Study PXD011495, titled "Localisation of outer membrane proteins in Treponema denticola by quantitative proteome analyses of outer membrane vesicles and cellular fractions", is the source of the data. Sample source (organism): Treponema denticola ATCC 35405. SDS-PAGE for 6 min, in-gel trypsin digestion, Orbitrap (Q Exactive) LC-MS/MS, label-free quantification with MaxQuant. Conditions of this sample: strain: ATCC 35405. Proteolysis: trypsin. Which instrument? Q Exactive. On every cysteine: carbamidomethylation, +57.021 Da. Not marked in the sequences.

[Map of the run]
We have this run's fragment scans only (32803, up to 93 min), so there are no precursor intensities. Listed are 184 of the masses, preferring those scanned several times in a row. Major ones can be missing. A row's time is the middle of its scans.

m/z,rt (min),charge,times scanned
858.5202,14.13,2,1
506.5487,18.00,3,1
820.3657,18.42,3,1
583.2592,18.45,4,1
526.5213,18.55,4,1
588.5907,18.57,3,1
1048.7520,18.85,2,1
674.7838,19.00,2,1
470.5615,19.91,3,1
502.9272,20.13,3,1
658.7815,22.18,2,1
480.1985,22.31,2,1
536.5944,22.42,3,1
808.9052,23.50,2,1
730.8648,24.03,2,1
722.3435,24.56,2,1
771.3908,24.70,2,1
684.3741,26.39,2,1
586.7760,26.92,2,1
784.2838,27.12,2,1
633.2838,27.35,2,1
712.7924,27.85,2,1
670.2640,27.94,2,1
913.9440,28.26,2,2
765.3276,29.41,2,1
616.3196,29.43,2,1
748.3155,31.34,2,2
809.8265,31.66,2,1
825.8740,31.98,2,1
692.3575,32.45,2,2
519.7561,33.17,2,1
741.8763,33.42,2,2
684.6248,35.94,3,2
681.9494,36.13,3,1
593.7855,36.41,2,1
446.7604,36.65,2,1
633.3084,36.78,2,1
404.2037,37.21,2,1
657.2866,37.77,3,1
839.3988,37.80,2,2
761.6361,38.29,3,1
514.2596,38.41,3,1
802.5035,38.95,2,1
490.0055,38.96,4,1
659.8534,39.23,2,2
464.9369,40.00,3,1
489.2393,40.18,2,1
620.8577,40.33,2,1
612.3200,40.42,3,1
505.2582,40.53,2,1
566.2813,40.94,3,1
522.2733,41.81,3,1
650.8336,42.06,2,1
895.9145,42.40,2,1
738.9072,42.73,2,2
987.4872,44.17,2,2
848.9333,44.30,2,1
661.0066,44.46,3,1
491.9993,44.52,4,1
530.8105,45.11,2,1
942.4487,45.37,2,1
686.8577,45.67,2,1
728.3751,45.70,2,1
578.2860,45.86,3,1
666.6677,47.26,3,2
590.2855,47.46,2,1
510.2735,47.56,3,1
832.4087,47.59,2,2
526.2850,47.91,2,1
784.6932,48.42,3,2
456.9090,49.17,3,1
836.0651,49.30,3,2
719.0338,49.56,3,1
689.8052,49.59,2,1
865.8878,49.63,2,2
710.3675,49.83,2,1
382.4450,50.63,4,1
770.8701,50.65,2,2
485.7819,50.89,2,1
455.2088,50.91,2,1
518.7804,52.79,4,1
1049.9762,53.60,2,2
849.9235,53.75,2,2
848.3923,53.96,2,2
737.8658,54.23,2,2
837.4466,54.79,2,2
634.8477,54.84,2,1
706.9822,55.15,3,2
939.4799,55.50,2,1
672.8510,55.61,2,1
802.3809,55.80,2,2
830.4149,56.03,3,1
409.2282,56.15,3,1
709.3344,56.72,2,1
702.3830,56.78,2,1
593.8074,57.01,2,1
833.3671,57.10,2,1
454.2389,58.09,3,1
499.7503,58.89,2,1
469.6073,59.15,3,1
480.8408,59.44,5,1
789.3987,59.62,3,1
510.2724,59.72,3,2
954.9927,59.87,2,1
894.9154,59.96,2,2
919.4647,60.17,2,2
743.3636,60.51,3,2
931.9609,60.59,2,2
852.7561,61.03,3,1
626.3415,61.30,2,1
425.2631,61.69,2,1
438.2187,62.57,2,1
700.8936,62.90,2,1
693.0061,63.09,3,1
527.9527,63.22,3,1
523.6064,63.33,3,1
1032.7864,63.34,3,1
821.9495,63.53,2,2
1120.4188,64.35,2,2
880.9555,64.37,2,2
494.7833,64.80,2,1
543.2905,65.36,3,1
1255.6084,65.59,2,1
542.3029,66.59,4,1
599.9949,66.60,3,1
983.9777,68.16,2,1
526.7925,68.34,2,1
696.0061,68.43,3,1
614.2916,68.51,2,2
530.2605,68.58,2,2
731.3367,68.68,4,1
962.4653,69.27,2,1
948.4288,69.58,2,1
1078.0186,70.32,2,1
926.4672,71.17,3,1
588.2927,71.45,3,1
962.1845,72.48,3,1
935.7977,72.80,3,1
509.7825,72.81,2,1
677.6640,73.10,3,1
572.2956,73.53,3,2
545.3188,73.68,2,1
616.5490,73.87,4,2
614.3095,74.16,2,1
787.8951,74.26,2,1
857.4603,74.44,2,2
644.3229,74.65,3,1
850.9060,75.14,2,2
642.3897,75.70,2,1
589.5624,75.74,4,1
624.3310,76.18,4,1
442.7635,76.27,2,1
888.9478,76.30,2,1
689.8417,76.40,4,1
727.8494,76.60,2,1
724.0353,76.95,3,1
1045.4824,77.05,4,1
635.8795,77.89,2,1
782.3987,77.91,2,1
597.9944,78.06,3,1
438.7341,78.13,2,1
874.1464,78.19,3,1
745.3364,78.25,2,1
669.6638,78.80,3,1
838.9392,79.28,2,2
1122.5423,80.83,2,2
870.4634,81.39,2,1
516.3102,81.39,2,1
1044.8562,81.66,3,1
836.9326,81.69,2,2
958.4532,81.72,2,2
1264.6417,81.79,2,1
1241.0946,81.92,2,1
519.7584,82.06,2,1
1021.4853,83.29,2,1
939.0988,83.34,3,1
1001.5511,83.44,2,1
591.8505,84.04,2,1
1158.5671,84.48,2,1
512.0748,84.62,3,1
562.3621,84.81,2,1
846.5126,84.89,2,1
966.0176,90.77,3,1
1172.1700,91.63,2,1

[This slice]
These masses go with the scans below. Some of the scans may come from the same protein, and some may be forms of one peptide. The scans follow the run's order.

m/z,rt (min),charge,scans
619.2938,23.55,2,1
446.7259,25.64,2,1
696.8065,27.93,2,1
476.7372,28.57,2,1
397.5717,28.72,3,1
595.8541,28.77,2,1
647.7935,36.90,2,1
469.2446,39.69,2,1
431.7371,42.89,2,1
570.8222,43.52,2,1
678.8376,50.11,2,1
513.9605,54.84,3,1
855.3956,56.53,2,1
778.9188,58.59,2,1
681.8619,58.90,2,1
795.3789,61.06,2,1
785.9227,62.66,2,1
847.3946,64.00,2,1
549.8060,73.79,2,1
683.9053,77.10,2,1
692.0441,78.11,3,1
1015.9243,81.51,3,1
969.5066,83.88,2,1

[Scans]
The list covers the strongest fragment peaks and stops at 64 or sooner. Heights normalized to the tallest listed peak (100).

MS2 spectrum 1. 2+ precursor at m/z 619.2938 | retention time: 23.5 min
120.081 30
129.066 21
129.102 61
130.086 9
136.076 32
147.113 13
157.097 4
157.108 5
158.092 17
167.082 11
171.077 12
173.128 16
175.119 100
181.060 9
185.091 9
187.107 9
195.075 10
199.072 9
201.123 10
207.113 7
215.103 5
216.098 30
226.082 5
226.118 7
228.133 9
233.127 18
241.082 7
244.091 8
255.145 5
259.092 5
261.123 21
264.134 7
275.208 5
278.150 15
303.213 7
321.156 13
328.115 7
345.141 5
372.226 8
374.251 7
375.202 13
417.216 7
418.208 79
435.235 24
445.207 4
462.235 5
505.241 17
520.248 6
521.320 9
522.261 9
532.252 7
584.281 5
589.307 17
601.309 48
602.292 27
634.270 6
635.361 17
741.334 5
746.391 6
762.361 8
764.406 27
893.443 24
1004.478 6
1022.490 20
Matched peaks: 175.119 y1 | 303.213 y2 | 374.251 y3 | 521.320 y4 | 635.361 y5 | 764.406 y6 | 893.443 y7 | 1022.490 y8 | 216.098 b2 | 345.141 b3 | 157.108 y1-H2O | 158.092 y1-NH3 | 746.391 y6-H2O | 1004.478 y8-H2O | 199.072 b2-NH3 | 328.115 b3-NH3 | 120.081 Imm-F
Sequence: TNEEENFAKR - very high, 99%

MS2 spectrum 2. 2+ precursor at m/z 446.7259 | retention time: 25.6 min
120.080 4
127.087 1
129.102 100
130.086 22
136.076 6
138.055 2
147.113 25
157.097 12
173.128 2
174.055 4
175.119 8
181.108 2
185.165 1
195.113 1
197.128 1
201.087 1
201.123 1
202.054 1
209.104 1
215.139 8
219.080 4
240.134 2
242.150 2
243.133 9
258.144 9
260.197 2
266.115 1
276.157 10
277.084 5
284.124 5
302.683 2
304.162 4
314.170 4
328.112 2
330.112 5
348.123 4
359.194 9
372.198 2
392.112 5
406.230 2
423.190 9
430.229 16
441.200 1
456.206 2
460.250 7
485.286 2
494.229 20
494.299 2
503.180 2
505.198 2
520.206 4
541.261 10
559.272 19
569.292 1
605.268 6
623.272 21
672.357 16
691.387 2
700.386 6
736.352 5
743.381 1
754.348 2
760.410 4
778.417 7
Matched peaks: 147.113 y1 | 276.157 y2 | 423.190 y3 | 494.229 y4 | 623.272 y5 | 736.352 y6 | 157.097 b2 | 130.086 y1-NH3 | 258.144 y2-H2O | 359.194 y3-CH4SO | 430.229 y4-CH4SO | 559.272 y5-CH4SO | 672.357 y6-CH4SO | 129.102 a2 | 201.087 int. EA | 215.139 int. IE-CO | 219.080 int. AM[Oxidation] | 243.133 int. IE | 277.084 int. M[Oxidation]E | 314.170 int. IEA | 330.112 int. EAM[Oxidation]-H2O | 348.123 int. EAM[Oxidation]
Sequence: GVIEAM[Oxidation]EK - very high, 99%

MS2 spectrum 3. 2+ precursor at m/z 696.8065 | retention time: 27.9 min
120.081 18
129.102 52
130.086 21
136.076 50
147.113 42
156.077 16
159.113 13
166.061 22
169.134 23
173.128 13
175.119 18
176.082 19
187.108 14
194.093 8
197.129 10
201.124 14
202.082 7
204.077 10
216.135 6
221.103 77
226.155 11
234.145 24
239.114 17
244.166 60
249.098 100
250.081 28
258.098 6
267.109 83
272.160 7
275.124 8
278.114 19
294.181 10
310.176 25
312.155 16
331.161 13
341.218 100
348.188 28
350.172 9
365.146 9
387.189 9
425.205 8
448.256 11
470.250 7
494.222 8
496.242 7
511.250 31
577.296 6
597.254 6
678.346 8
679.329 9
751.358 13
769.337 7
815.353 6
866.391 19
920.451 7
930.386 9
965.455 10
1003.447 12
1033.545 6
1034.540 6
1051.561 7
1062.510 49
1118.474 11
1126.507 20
Matched peaks: 147.113 y1 | 294.181 y2 | 815.353 y7 | 930.386 y8 | 1126.507 y10 | 267.109 b2 | 129.102 y1-H2O | 130.086 y1-NH3 | 348.188 y3-NH3 | 448.256 y4-CH4SO | 577.296 y5-CH4SO | 751.358 y7-CH4SO | 866.391 y8-CH4SO | 965.455 y9-CH4SO | 1062.510 y10-CH4SO | 249.098 b2-H2O | 239.114 a2 | 312.155 int. PVD | 120.081 Imm-F
Sequence: EHPVDSSEM[Oxidation]AFK - high, 90%

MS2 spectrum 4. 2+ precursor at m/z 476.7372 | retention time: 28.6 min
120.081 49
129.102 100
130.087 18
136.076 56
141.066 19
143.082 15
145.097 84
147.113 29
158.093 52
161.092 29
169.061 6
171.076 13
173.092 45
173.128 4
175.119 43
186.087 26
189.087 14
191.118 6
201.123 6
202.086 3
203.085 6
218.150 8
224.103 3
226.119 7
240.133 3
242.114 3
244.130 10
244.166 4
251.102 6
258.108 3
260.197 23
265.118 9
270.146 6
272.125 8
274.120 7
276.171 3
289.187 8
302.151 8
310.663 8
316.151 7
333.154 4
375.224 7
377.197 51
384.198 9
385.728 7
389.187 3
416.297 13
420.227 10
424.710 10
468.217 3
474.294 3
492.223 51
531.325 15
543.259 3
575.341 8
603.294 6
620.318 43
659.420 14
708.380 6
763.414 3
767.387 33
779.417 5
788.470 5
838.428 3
Matched peaks: 175.119 y1 | 377.197 y3 | 492.223 y4 | 620.318 y5 | 310.663 y5²⁺ | 767.387 y6 | 384.198 y6²⁺ | 838.428 y7 | 186.087 b2 | 333.154 b3 | 603.294 y5-NH3 | 302.151 y5-NH3²⁺ | 169.061 b2-NH3 | 158.093 a2 | 120.081 Imm-F
Sequence: NAFKDAMR - very high, 99%
Likely interfering peptide: TSSTTVDLK (2+, m/z 476.25): 147.113 y1 | 189.087 b2 | 260.197 y2 | 375.224 y3 | 474.294 y4 | 575.341 y5 | 763.414 y7

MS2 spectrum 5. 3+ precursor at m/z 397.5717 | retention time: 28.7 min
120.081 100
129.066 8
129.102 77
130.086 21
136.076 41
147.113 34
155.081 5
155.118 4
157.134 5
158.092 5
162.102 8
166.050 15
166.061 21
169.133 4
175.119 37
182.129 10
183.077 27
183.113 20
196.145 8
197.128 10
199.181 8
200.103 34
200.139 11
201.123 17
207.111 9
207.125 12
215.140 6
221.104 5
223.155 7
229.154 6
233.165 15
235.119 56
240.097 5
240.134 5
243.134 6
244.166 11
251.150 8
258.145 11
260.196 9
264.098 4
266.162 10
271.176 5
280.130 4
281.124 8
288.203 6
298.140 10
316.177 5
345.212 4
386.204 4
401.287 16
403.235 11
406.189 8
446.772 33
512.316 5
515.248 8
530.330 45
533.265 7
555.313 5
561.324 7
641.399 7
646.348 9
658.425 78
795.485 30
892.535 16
Matched peaks: 175.119 y1 | 288.203 y2 | 401.287 y3 | 530.330 y4 | 658.425 y5 | 795.485 y6 | 892.535 y7 | 446.772 y7²⁺ | 200.103 b2 | 158.092 y1-NH3 | 512.316 y4-H2O | 641.399 y5-NH3 | 183.077 b2-NH3 | 271.176 a3
Sequence: AQVPHKELLR - very high, 99%

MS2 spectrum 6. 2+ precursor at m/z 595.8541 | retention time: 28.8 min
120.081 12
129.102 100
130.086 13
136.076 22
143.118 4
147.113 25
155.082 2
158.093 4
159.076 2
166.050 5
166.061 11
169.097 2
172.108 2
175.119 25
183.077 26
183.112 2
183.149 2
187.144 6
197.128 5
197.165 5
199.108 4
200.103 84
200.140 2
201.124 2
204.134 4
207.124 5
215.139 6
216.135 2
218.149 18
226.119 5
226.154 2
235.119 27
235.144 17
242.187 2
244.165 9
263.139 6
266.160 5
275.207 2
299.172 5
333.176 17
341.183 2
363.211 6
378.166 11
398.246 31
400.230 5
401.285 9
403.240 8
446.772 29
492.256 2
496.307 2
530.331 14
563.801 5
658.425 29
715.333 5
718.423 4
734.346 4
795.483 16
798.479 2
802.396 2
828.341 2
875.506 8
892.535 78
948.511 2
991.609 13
Same neutral mass as scan 5, in a different charge state and at about the same time. Recurring here: scan 5's b2, y1, y3, y4, y5, y6, y7 and y7²⁺.
Matched peaks: 175.119 y1 | 401.285 y3 | 530.331 y4 | 658.425 y5 | 795.483 y6 | 398.246 y6²⁺ | 892.535 y7 | 446.772 y7²⁺ | 991.609 y8 | 496.307 y8²⁺ | 200.103 b2 | 299.172 b3 | 158.093 y1-NH3 | 875.506 y7-NH3 | 183.077 b2-NH3 | 172.108 a2 | 197.128 int. VP | 207.124 int. PH-CO | 235.119 int. PH | 266.160 int. HK | 363.211 int. PHK | 492.256 int. PHKE | 718.423 int. PHKELL
Sequence: AQVPHKELLR - very high, 99%

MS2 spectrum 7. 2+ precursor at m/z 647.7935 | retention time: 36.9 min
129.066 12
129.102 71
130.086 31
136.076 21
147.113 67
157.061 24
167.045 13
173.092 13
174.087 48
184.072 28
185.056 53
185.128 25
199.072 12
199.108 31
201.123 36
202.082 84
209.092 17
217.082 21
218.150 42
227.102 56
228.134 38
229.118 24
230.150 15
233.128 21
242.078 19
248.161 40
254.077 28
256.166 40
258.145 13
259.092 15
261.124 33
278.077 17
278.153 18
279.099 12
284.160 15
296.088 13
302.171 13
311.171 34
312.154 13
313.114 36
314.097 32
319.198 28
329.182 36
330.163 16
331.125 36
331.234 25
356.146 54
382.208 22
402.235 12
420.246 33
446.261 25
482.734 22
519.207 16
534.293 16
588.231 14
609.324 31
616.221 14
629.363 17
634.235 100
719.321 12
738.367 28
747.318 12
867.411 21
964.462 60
Matched peaks: 147.113 y1 | 218.150 y2 | 331.234 y3 | 446.261 y4 | 609.324 y5 | 738.367 y6 | 867.411 y7 | 964.462 y8 | 482.734 y8²⁺ | 202.082 b2 | 331.125 b3 | 129.102 y1-H2O | 130.086 y1-NH3 | 201.123 y2-NH3 | 184.072 b2-H2O | 185.056 b2-NH3 | 313.114 b3-H2O | 314.097 b3-NH3 | 174.087 a2 | 356.146 int. EPE | 519.207 int. PEEY | 634.235 int. PEEYD | 747.318 int. PEEYDI | 136.076 Imm-Y
Sequence: NSEPEEYDIAK - very high, 99%

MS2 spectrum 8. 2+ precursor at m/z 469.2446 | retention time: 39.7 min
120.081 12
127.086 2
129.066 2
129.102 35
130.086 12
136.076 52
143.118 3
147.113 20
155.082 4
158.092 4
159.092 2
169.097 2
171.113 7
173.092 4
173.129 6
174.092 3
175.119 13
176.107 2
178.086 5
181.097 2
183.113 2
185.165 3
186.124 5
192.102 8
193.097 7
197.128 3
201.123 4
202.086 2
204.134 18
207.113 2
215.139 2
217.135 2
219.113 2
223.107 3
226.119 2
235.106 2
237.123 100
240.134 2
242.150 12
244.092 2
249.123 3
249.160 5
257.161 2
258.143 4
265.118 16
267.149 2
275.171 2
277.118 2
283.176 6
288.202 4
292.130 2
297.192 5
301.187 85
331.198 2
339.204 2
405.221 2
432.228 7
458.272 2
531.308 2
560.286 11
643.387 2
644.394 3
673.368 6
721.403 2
Matched peaks: 147.113 y1 | 204.134 y2 | 301.187 y3 | 432.228 y4 | 560.286 y6 | 673.368 y7 | 265.118 b2 | 129.102 y1-H2O | 130.086 y1-NH3 | 186.124 y2-H2O | 283.176 y3-H2O | 237.123 a2 | 127.086 int. PG-CO | 129.066 int. GA | 143.118 int. IG-CO | 155.082 int. PG | 171.113 int. IG | 242.150 int. IGA | 136.076 Imm-Y
Sequence: TYIGAMPGK - very high, 99%

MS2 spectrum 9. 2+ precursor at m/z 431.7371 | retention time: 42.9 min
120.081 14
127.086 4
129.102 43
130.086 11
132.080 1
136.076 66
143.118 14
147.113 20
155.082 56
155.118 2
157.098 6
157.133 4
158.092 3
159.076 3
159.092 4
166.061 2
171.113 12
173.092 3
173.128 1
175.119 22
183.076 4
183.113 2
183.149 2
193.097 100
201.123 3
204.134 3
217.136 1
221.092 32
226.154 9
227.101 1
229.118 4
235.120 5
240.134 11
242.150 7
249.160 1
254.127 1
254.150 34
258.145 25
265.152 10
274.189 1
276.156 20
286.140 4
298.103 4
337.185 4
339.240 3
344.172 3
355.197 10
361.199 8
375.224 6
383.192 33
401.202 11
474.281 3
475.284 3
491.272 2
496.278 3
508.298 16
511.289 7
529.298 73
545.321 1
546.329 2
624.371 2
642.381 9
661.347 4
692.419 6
Matched peaks: 147.113 y1 | 276.156 y2 | 375.224 y3 | 529.298 y5 | 265.152 y5²⁺ | 642.381 y6 | 221.092 b2 | 129.102 y1-H2O | 130.086 y1-NH3 | 258.145 y2-H2O | 511.289 y5-H2O | 624.371 y6-H2O | 193.097 a2 | 127.086 int. PG-CO | 155.082 int. PG | 157.098 int. GV | 201.123 int. VE-CO | 229.118 int. VE | 254.150 int. PGV | 286.140 int. GVE | 383.192 int. PGVE | 136.076 Imm-Y
Sequence: GYIPGVEK - moderate, 75%

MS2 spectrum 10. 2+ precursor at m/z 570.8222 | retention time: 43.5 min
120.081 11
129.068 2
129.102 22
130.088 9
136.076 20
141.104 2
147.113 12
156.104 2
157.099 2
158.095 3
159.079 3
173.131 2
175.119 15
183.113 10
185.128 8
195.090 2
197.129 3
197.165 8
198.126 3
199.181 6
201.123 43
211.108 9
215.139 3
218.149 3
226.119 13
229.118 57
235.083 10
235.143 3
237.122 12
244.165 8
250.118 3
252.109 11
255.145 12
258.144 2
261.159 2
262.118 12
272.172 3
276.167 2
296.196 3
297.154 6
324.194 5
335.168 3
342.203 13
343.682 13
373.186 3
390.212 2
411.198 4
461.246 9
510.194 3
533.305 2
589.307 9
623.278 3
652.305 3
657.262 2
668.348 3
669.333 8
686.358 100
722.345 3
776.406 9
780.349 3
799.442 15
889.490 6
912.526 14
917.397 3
Matched peaks: 175.119 y1 | 276.167 y2 | 390.212 y3 | 461.246 y4 | 589.307 y5 | 686.358 y6 | 343.682 y6²⁺ | 799.442 y7 | 912.526 y8 | 229.118 b2 | 342.203 b3 | 158.095 y1-NH3 | 373.186 y3-NH3 | 668.348 y6-H2O | 669.333 y6-NH3 | 335.168 y6-NH3²⁺ | 211.108 b2-H2O | 324.194 b3-H2O | 201.123 a2 | 226.119 int. PQ | 297.154 int. PQA | 411.198 int. PQAN
Sequence: EVIIPQANTR - very high, 99%

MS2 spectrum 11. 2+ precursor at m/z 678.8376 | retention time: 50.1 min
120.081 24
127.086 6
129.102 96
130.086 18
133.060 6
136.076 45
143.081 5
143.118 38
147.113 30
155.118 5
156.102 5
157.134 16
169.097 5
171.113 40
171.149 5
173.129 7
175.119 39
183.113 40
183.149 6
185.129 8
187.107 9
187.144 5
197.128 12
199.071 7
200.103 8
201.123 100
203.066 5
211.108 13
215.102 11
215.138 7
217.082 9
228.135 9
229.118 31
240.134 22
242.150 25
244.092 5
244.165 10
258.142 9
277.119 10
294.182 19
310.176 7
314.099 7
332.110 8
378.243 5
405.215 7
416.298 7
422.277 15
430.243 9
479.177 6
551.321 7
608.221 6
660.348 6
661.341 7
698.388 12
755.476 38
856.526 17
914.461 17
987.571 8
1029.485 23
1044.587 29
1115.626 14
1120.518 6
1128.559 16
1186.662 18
Matched peaks: 147.113 y1 | 294.182 y2 | 422.277 y3 | 551.321 y4 | 698.388 y5 | 914.461 y7 | 1029.485 y8 | 1128.559 y9 | 229.118 b2 | 129.102 y1-H2O | 130.086 y1-NH3 | 405.215 y6-H2O²⁺ | 211.108 b2-H2O | 310.176 b3-H2O | 201.123 a2 | 314.099 int. DSE-H2O | 332.110 int. DSE | 479.177 int. DSEF | 120.081 Imm-F
Sequence: EVVDSEFEKFK - very high, 99%
Likely interfering peptide: AVAAGMTPLELKR (2+, m/z 678.89): 171.113 b2 | 175.119 y1 | 242.150 b3 | 416.298 y3 | 755.476 y6 | 856.526 y7 | 987.571 y8 | 1044.587 y9 | 1115.626 y10 | 1186.662 y11

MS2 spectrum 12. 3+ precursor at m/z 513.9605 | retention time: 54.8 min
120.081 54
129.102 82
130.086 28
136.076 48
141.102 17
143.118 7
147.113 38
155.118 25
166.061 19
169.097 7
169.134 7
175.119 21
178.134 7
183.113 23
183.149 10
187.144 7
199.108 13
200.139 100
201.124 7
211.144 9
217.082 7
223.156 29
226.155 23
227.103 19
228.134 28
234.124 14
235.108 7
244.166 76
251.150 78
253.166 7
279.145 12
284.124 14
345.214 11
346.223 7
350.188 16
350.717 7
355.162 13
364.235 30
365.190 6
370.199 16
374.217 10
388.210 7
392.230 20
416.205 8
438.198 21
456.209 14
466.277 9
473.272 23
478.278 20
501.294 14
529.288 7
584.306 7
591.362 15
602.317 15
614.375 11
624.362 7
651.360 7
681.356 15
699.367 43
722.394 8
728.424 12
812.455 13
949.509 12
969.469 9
Matched peaks: 147.113 y1 | 244.166 y2 | 345.214 y3 | 473.272 y5 | 602.317 y6 | 699.367 y7 | 350.188 y7²⁺ | 812.455 y8 | 949.509 y9 | 228.134 b2 | 478.278 b4 | 591.362 b5 | 728.424 b6 | 129.102 y1-H2O | 130.086 y1-NH3 | 226.155 y2-H2O | 584.306 y6-H2O | 681.356 y7-H2O | 200.139 a2 | 284.124 int. PEG | 355.162 int. PEGA | 364.235 int. IIH | 388.210 int. HLH | 456.209 int. PEGAT | 501.294 int. IHLH
Sequence: NIIHLHLPEGATPK - very high, 99%

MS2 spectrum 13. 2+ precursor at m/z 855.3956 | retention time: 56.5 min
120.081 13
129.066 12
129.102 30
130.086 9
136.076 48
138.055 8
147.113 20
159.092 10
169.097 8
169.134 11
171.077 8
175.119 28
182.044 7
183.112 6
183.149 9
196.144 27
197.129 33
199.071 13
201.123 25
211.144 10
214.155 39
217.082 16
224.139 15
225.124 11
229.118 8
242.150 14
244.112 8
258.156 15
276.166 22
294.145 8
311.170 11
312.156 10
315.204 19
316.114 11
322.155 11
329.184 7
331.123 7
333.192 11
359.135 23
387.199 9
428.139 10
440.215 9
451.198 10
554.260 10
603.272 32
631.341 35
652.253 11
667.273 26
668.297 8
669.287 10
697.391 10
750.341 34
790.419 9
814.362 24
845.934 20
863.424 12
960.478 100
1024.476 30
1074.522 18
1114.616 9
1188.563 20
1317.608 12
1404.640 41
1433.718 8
Matched peaks: 175.119 y1 | 322.155 y2 | 451.198 y3 | 667.273 y5 | 1024.476 y8 | 242.150 b2 | 329.184 b3 | 258.156 y2-CH4SO | 387.199 y3-CH4SO | 603.272 y5-CH4SO | 750.341 y6-CH4SO | 863.424 y7-CH4SO | 960.478 y8-CH4SO | 1074.522 y9-CH4SO | 1188.563 y10-CH4SO | 1317.608 y11-CH4SO | 1404.640 y12-CH4SO | 224.139 b2-H2O | 225.124 b2-NH3 | 311.170 b3-H2O | 312.156 b3-NH3 | 440.215 b4-H2O | 554.260 b5-H2O | 668.297 b6-H2O | 669.287 b6-NH3 | 214.155 a2 | 331.123 int. SEN | 120.081 Imm-F
Sequence: QLSENNPLFSEEM[Oxidation]R - very high, 99%

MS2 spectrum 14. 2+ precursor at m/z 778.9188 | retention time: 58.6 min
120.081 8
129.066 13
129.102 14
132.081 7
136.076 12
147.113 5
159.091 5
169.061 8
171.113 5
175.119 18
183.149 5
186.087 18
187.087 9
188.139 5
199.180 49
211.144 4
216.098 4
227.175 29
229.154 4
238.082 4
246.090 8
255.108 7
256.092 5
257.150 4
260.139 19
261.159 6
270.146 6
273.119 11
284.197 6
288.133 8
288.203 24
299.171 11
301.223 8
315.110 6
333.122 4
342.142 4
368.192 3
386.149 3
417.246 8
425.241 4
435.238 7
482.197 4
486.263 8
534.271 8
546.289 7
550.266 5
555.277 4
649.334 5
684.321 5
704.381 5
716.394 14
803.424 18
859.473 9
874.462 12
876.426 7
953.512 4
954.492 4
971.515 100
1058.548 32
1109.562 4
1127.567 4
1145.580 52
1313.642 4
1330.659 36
Matched peaks: 175.119 y1 | 288.203 y2 | 417.246 y3 | 546.289 y4 | 716.394 y6 | 803.424 y7 | 874.462 y8 | 971.515 y9 | 486.263 y9²⁺ | 1058.548 y10 | 1145.580 y11 | 1330.659 y13 | 227.175 b2 | 284.197 b3 | 953.512 y9-H2O | 954.492 y9-NH3 | 1127.567 y11-H2O | 1313.642 y13-NH3 | 199.180 a2 | 171.113 int. LG | 186.087 int. GQ | 216.098 int. QS | 255.108 int. GQS-H2O | 273.119 int. GQS | 299.171 int. LGQ | 555.277 int. PASGIE
Sequence: ILGQSSPASGIEEIR - very high, 99%

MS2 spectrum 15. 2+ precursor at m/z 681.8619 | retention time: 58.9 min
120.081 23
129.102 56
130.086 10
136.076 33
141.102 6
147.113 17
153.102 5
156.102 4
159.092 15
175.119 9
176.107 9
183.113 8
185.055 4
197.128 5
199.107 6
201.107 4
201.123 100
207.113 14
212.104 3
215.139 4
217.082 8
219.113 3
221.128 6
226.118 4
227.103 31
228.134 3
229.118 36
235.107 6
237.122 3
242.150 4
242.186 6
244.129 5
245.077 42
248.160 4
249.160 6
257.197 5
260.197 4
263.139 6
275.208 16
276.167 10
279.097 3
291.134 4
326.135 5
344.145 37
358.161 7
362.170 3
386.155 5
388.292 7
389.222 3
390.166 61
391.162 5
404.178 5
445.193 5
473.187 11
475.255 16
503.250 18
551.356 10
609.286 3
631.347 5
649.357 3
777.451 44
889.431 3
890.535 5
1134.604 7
Matched peaks: 147.113 y1 | 275.208 y2 | 388.292 y3 | 551.356 y4 | 777.451 y6 | 890.535 y7 | 1134.604 y9 | 229.118 b2 | 344.145 b3 | 473.187 b4 | 129.102 y1-H2O | 130.086 y1-NH3 | 257.197 y2-H2O | 326.135 b3-H2O | 201.123 a2 | 445.193 a4 | 199.107 int. PE-CO | 217.082 int. DE-CO | 227.103 int. PE | 242.186 int. IK | 245.077 int. DE | 358.161 int. LDE | 390.166 int. PEY | 503.250 int. IPEY | 631.347 int. PEYIK | 136.076 Imm-Y
Sequence: DLDEIPEYIKK - very high, 99%

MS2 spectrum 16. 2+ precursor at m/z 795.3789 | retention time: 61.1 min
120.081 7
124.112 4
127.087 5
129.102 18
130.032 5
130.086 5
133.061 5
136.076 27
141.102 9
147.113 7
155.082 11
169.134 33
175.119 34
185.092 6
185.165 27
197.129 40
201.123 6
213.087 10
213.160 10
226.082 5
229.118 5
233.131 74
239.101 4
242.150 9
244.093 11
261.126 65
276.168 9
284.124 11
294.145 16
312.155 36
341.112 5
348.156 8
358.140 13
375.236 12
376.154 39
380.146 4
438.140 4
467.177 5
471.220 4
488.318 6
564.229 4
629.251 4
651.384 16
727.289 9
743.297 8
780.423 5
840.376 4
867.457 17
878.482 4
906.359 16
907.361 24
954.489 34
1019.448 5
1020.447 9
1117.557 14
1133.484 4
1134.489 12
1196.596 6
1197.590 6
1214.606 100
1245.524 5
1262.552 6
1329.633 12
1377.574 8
Matched peaks: 175.119 y1 | 276.168 y2 | 375.236 y3 | 488.318 y4 | 651.384 y5 | 780.423 y6 | 867.457 y7 | 954.489 y8 | 1117.557 y9 | 1214.606 y10 | 1329.633 y11 | 261.126 b2 | 376.154 b3 | 1196.596 y10-H2O | 1197.590 y10-NH3 | 197.129 b2-CH4SO | 312.155 b3-CH4SO | 358.140 b3-H2O | 233.131 a2 | 348.156 a3 | 185.092 int. DP-CO | 185.165 int. IV-CO | 201.123 int. VT | 213.087 int. DP | 213.160 int. IV | 229.118 int. LD | 380.146 int. SEY | 467.177 int. YSSE | 564.229 int. PYSSE | 727.289 int. PYSSEY | 136.076 Imm-Y
Sequence: M[Oxidation]LDPYSSEYIVTR - very high, 99%

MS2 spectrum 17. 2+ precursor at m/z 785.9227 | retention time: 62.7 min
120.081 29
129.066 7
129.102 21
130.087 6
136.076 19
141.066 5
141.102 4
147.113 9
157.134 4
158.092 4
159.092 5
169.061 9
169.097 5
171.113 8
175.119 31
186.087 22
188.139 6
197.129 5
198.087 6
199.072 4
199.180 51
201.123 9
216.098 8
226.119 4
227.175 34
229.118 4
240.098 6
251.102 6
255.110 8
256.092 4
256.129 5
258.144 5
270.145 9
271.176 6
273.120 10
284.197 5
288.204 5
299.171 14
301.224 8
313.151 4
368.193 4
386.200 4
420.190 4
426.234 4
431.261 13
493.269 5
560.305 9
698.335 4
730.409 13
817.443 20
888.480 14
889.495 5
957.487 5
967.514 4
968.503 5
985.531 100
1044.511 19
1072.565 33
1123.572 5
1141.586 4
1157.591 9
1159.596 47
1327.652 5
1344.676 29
Against scan 14, this peptide measures about 14.01 Da heavier. Shared peaks include that scan's b2, b3, y1 and y2. Shifted by that mass: that scan's y3 to 431.261, y4 to 560.305, y6 to 730.409, y7 to 817.443, y8 to 888.480.
Matched peaks: 175.119 y1 | 288.204 y2 | 431.261 y3 | 560.305 y4 | 730.409 y6 | 817.443 y7 | 888.480 y8 | 985.531 y9 | 493.269 y9²⁺ | 1072.565 y10 | 1159.596 y11 | 1344.676 y13 | 227.175 b2 | 284.197 b3 | 158.092 y1-NH3 | 271.176 y2-NH3 | 967.514 y9-H2O | 968.503 y9-NH3 | 1141.586 y11-H2O | 1327.652 y13-NH3 | 1123.572 b12-NH3 | 199.180 a2 | 141.102 int. PA-CO | 169.097 int. PA | 171.113 int. LG | 186.087 int. GQ | 198.087 int. QS-H2O | 216.098 int. QS | 255.110 int. GQS-H2O | 256.129 int. SPA | 258.144 int. SGI | 273.120 int. GQS | 299.171 int. LGQ | 313.151 int. PASG | 386.200 int. LGQS | 426.234 int. PASGI
Sequence: ILGQSSPASGIEE[Methyl]IR - high, 85%

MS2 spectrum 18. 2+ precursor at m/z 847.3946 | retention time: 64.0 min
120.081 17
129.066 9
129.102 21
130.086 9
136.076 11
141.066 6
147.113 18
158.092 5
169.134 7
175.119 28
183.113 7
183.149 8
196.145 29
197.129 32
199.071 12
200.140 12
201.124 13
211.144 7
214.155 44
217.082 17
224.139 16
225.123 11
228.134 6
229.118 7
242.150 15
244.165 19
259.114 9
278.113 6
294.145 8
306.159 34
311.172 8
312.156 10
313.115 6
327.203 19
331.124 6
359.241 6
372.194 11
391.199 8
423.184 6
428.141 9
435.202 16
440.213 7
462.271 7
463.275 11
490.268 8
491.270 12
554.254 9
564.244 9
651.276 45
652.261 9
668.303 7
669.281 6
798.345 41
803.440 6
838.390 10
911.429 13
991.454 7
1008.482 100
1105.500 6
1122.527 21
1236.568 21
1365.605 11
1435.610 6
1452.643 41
Relative to scan 13, the neutral mass is about 16.00 Da lighter. Recurring here: that scan's b2 and y1. Moved by the same mass: that scan's y2 to 306.159, y3 to 435.202, y5 to 651.276, y8 to 1008.482.
Matched peaks: 175.119 y1 | 306.159 y2 | 435.202 y3 | 564.244 y4 | 651.276 y5 | 798.345 y6 | 911.429 y7 | 1008.482 y8 | 1122.527 y9 | 1236.568 y10 | 1365.605 y11 | 1452.643 y12 | 242.150 b2 | 158.092 y1-NH3 | 991.454 y8-NH3 | 1105.500 y9-NH3 | 1435.610 y12-NH3 | 224.139 b2-H2O | 225.123 b2-NH3 | 311.172 b3-H2O | 312.156 b3-NH3 | 440.213 b4-H2O | 554.254 b5-H2O | 668.303 b6-H2O | 669.281 b6-NH3 | 214.155 a2 | 838.390 precursor-H2O²⁺ | 183.113 int. LS-H2O | 183.149 int. PL-CO | 199.071 int. SE-H2O | 201.124 int. LS | 211.144 int. PL | 217.082 int. SE | 313.115 int. SEN-H2O | 331.124 int. SEN | 120.081 Imm-F
Sequence: QLSENNPLFSEEMR - very high, 99%

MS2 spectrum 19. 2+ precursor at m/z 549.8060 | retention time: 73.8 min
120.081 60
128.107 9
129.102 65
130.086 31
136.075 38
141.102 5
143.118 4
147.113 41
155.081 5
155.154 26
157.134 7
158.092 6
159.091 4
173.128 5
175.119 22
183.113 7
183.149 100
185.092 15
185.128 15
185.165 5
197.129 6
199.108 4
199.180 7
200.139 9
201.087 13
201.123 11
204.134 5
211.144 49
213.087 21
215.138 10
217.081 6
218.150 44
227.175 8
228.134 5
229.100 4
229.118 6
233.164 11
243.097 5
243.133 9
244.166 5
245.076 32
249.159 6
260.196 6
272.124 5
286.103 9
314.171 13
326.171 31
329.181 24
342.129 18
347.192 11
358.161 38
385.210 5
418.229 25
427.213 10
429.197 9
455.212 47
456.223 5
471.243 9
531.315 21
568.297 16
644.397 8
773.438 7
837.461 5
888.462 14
Matched peaks: 147.113 y1 | 218.150 y2 | 347.192 y3 | 418.229 y4 | 531.315 y5 | 644.397 y6 | 773.438 y7 | 888.462 y8 | 211.144 b2 | 326.171 b3 | 455.212 b4 | 568.297 b5 | 129.102 y1-H2O | 130.086 y1-NH3 | 200.139 y2-H2O | 201.123 y2-NH3 | 329.181 y3-H2O | 183.149 a2 | 157.134 int. IA-CO | 185.128 int. IA | 199.180 int. II-CO | 201.087 int. AE | 215.138 int. EI-CO | 217.081 int. DE-CO | 227.175 int. II | 243.133 int. EI | 245.076 int. DE | 272.124 int. AEA | 314.171 int. IAE | 358.161 int. DEI | 385.210 int. IAEA | 429.197 int. ADEI | 471.243 int. DEII
Sequence: [Delta:H(2)C(2)]-IADEIIAEAK - high, 90%

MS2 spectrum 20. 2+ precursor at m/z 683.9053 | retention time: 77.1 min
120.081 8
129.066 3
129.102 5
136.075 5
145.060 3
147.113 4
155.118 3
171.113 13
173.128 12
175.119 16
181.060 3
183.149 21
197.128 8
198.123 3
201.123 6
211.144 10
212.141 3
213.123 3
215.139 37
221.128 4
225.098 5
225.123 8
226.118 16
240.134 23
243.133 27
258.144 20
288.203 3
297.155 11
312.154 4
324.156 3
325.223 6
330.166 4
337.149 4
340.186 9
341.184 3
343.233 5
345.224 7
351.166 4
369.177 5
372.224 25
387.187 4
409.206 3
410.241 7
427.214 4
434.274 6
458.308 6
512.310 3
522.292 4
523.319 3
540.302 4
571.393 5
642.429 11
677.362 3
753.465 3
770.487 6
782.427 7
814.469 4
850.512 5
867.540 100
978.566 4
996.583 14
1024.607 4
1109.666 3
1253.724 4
Matched peaks: 147.113 y1 | 372.224 y3 | 814.469 y7 | 1024.607 y9 | 243.133 b2 | 129.102 y1-H2O | 258.144 y2-NH3 | 225.123 b2-H2O | 215.139 a2 | 312.154 int. IES-H2O | 330.166 int. IES | 340.186 int. PIE | 540.302 int. PIESL
Sequence: EIVPIESLLPQK isolated at M+1 - low, 60%

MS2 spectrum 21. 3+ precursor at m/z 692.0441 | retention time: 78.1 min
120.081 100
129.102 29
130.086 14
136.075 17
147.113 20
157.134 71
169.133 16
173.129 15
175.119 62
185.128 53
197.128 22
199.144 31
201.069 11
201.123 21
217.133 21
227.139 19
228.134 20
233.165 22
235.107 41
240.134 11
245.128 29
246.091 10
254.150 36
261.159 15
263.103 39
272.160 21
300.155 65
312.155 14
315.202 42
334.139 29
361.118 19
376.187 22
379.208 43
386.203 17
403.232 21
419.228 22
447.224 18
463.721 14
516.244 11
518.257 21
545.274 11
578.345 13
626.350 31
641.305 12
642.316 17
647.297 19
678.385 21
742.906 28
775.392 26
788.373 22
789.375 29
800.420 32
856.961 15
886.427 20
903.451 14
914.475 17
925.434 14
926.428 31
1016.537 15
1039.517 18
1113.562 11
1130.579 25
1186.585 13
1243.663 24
Matched peaks: 147.113 y1 | 403.232 y3 | 518.257 y4 | 647.297 y5 | 775.392 y6 | 903.451 y7 | 1016.537 y8 | 1130.579 y9 | 1243.663 y10 | 185.128 b2 | 300.155 b3 | 447.224 b4 | 129.102 y1-H2O | 130.086 y1-NH3 | 386.203 y3-NH3 | 886.427 y7-NH3 | 1113.562 y9-NH3 | 157.134 a2 | 272.160 a3 | 419.228 a4 | 334.139 int. ADF | 376.187 int. DFI | 120.081 Imm-F
Sequence: IADFIASILNIQKEDQQK - very high, 99%

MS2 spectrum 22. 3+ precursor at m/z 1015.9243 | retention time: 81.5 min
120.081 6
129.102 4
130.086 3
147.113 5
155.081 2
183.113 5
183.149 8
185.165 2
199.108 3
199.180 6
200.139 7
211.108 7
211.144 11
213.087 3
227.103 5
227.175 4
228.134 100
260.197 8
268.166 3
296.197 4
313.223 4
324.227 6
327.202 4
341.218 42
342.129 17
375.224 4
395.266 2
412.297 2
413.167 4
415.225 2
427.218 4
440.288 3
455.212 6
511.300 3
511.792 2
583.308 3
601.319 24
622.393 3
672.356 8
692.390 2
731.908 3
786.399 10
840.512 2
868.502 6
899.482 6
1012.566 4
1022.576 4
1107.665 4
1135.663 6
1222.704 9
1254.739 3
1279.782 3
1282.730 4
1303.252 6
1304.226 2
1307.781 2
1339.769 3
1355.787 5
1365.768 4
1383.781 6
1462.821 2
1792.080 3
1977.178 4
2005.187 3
Matched peaks: 147.113 y1 | 260.197 y2 | 375.224 y3 | 601.319 y5 | 672.356 y6 | 786.399 y7 | 899.482 y8 | 1012.566 y9 | 1222.704 y11 | 1303.252 y24²⁺ | 228.134 b2 | 341.218 b3 | 440.288 b4 | 1307.781 b12 | 129.102 y1-H2O | 130.086 y1-NH3 | 583.308 y5-H2O | 211.108 b2-NH3 | 200.139 a2 | 313.223 a3 | 1279.782 a12 | 155.081 int. PG | 183.149 int. PL-CO | 199.108 int. TP | 199.180 int. LL-CO | 211.144 int. PL | 227.103 int. PE | 227.175 int. LL | 268.166 int. PGI | 324.227 int. PLL | 327.202 int. NIV | 342.129 int. PED | 413.167 int. APED | 455.212 int. PEDI | 511.300 int. PLSGR | 622.393 int. PLLINA | 120.081 Imm-F
Sequence: LNIVPLSGRPIFPGIFTPLLINAPEDIK isolated at M+1 - very high, 99%

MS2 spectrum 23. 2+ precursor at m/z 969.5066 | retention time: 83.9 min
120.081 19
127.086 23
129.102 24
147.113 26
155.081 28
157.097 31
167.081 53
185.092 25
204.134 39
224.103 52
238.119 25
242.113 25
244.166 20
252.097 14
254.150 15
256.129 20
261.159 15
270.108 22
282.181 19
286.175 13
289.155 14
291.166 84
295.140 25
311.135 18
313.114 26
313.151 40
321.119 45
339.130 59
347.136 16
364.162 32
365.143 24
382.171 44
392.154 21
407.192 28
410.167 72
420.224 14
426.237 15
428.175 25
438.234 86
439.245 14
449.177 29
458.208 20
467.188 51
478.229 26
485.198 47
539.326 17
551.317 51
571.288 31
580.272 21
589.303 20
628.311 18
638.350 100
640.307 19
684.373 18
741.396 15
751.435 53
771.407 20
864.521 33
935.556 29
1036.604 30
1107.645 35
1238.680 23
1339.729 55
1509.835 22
Matched peaks: 147.113 y1 | 204.134 y2 | 291.166 y3 | 438.234 y4 | 551.317 y5 | 638.350 y6 | 751.435 y7 | 864.521 y8 | 935.556 y9 | 1036.604 y10 | 1107.645 y11 | 1238.680 y12 | 1339.729 y13 | 1509.835 y15 | 270.108 b3 | 428.175 b5 | 485.198 b6 | 129.102 y1-H2O | 420.224 y4-H2O | 252.097 b3-H2O | 339.130 b4-H2O | 410.167 b5-H2O | 467.188 b6-H2O | 580.272 b7-H2O | 242.113 a3 | 127.086 int. GP-CO | 155.081 int. GP | 157.097 int. PS-CO | 167.081 int. PS-H2O | 185.092 int. PS | 238.119 int. PSA-H2O | 256.129 int. PSA | 261.159 int. LF | 286.175 int. TAL | 313.151 int. GPSA | 426.237 int. PSAGI | 120.081 Imm-F
Sequence: DGPSAGITMATALLSLFSGK isolated at M+1 - very high, 99%

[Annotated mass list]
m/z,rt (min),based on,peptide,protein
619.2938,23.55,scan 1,TNEEENFAKR,lon
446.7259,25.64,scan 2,GVIEAM[Oxidation]EK,Elongation factor G (Q73P52)
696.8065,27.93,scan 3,EHPVDSSEM[Oxidation]AFK,Elongation factor G (Q73P52)
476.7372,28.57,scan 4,NAFKDAMR,Elongation factor G (Q73P52)
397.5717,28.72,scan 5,AQVPHKELLR,Elongation factor G (Q73P52)
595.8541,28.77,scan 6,AQVPHKELLR,Elongation factor G (Q73P52)
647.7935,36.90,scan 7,NSEPEEYDIAK,lon
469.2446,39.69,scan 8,TYIGAMPGK,lon
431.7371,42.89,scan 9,GYIPGVEK (uncertain),"Elongation factor G (Q73P52), if the peptide is right"
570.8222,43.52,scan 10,EVIIPQANTR,lon
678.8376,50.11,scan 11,EVVDSEFEKFK,lon
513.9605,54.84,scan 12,NIIHLHLPEGATPK,lon
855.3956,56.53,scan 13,QLSENNPLFSEEM[Oxidation]R,lon
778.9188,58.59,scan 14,ILGQSSPASGIEEIR,Elongation factor G (Q73P52)
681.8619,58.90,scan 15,DLDEIPEYIKK,lon
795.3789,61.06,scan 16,M[Oxidation]LDPYSSEYIVTR,lon
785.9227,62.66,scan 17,ILGQSSPASGIEE[Methyl]IR,Elongation factor G (Q73P52)
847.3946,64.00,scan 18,QLSENNPLFSEEMR,lon
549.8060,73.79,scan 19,[Delta:H(2)C(2)]-IADEIIAEAK,Elongation factor G (Q73P52)
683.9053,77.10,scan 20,EIVPIESLLPQK isolated at M+1 (uncertain),"lon, if the peptide is right"
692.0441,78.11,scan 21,IADFIASILNIQKEDQQK,lon
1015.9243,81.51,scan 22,LNIVPLSGRPIFPGIFTPLLINAPEDIK isolated at M+1,lon
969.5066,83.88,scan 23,DGPSAGITMATALLSLFSGK isolated at M+1,lon

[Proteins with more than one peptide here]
- Scans 1, 7, 8, 10, 11, 12, 13, 15, 16, 18, 21, 22 and 23: 12 peptides of Lon protease (lon, Q73PX5). These scans cover residues 18-45, 146-159, 171-188, 255-264, 276-299, 312-322, 404-412, 673-706 and 744-764 of its 791 residues. Scan 20 may belong here too.
- Scans 2, 3, 4, 5, 6, 14, 17 and 19: 6 peptides of Elongation factor G (TDE_0947, Q73P52). These scans cover residues 536-543, 563-574, 579-586, 622-646 and 675-684 of its 692 residues. Scan 9 may belong here too.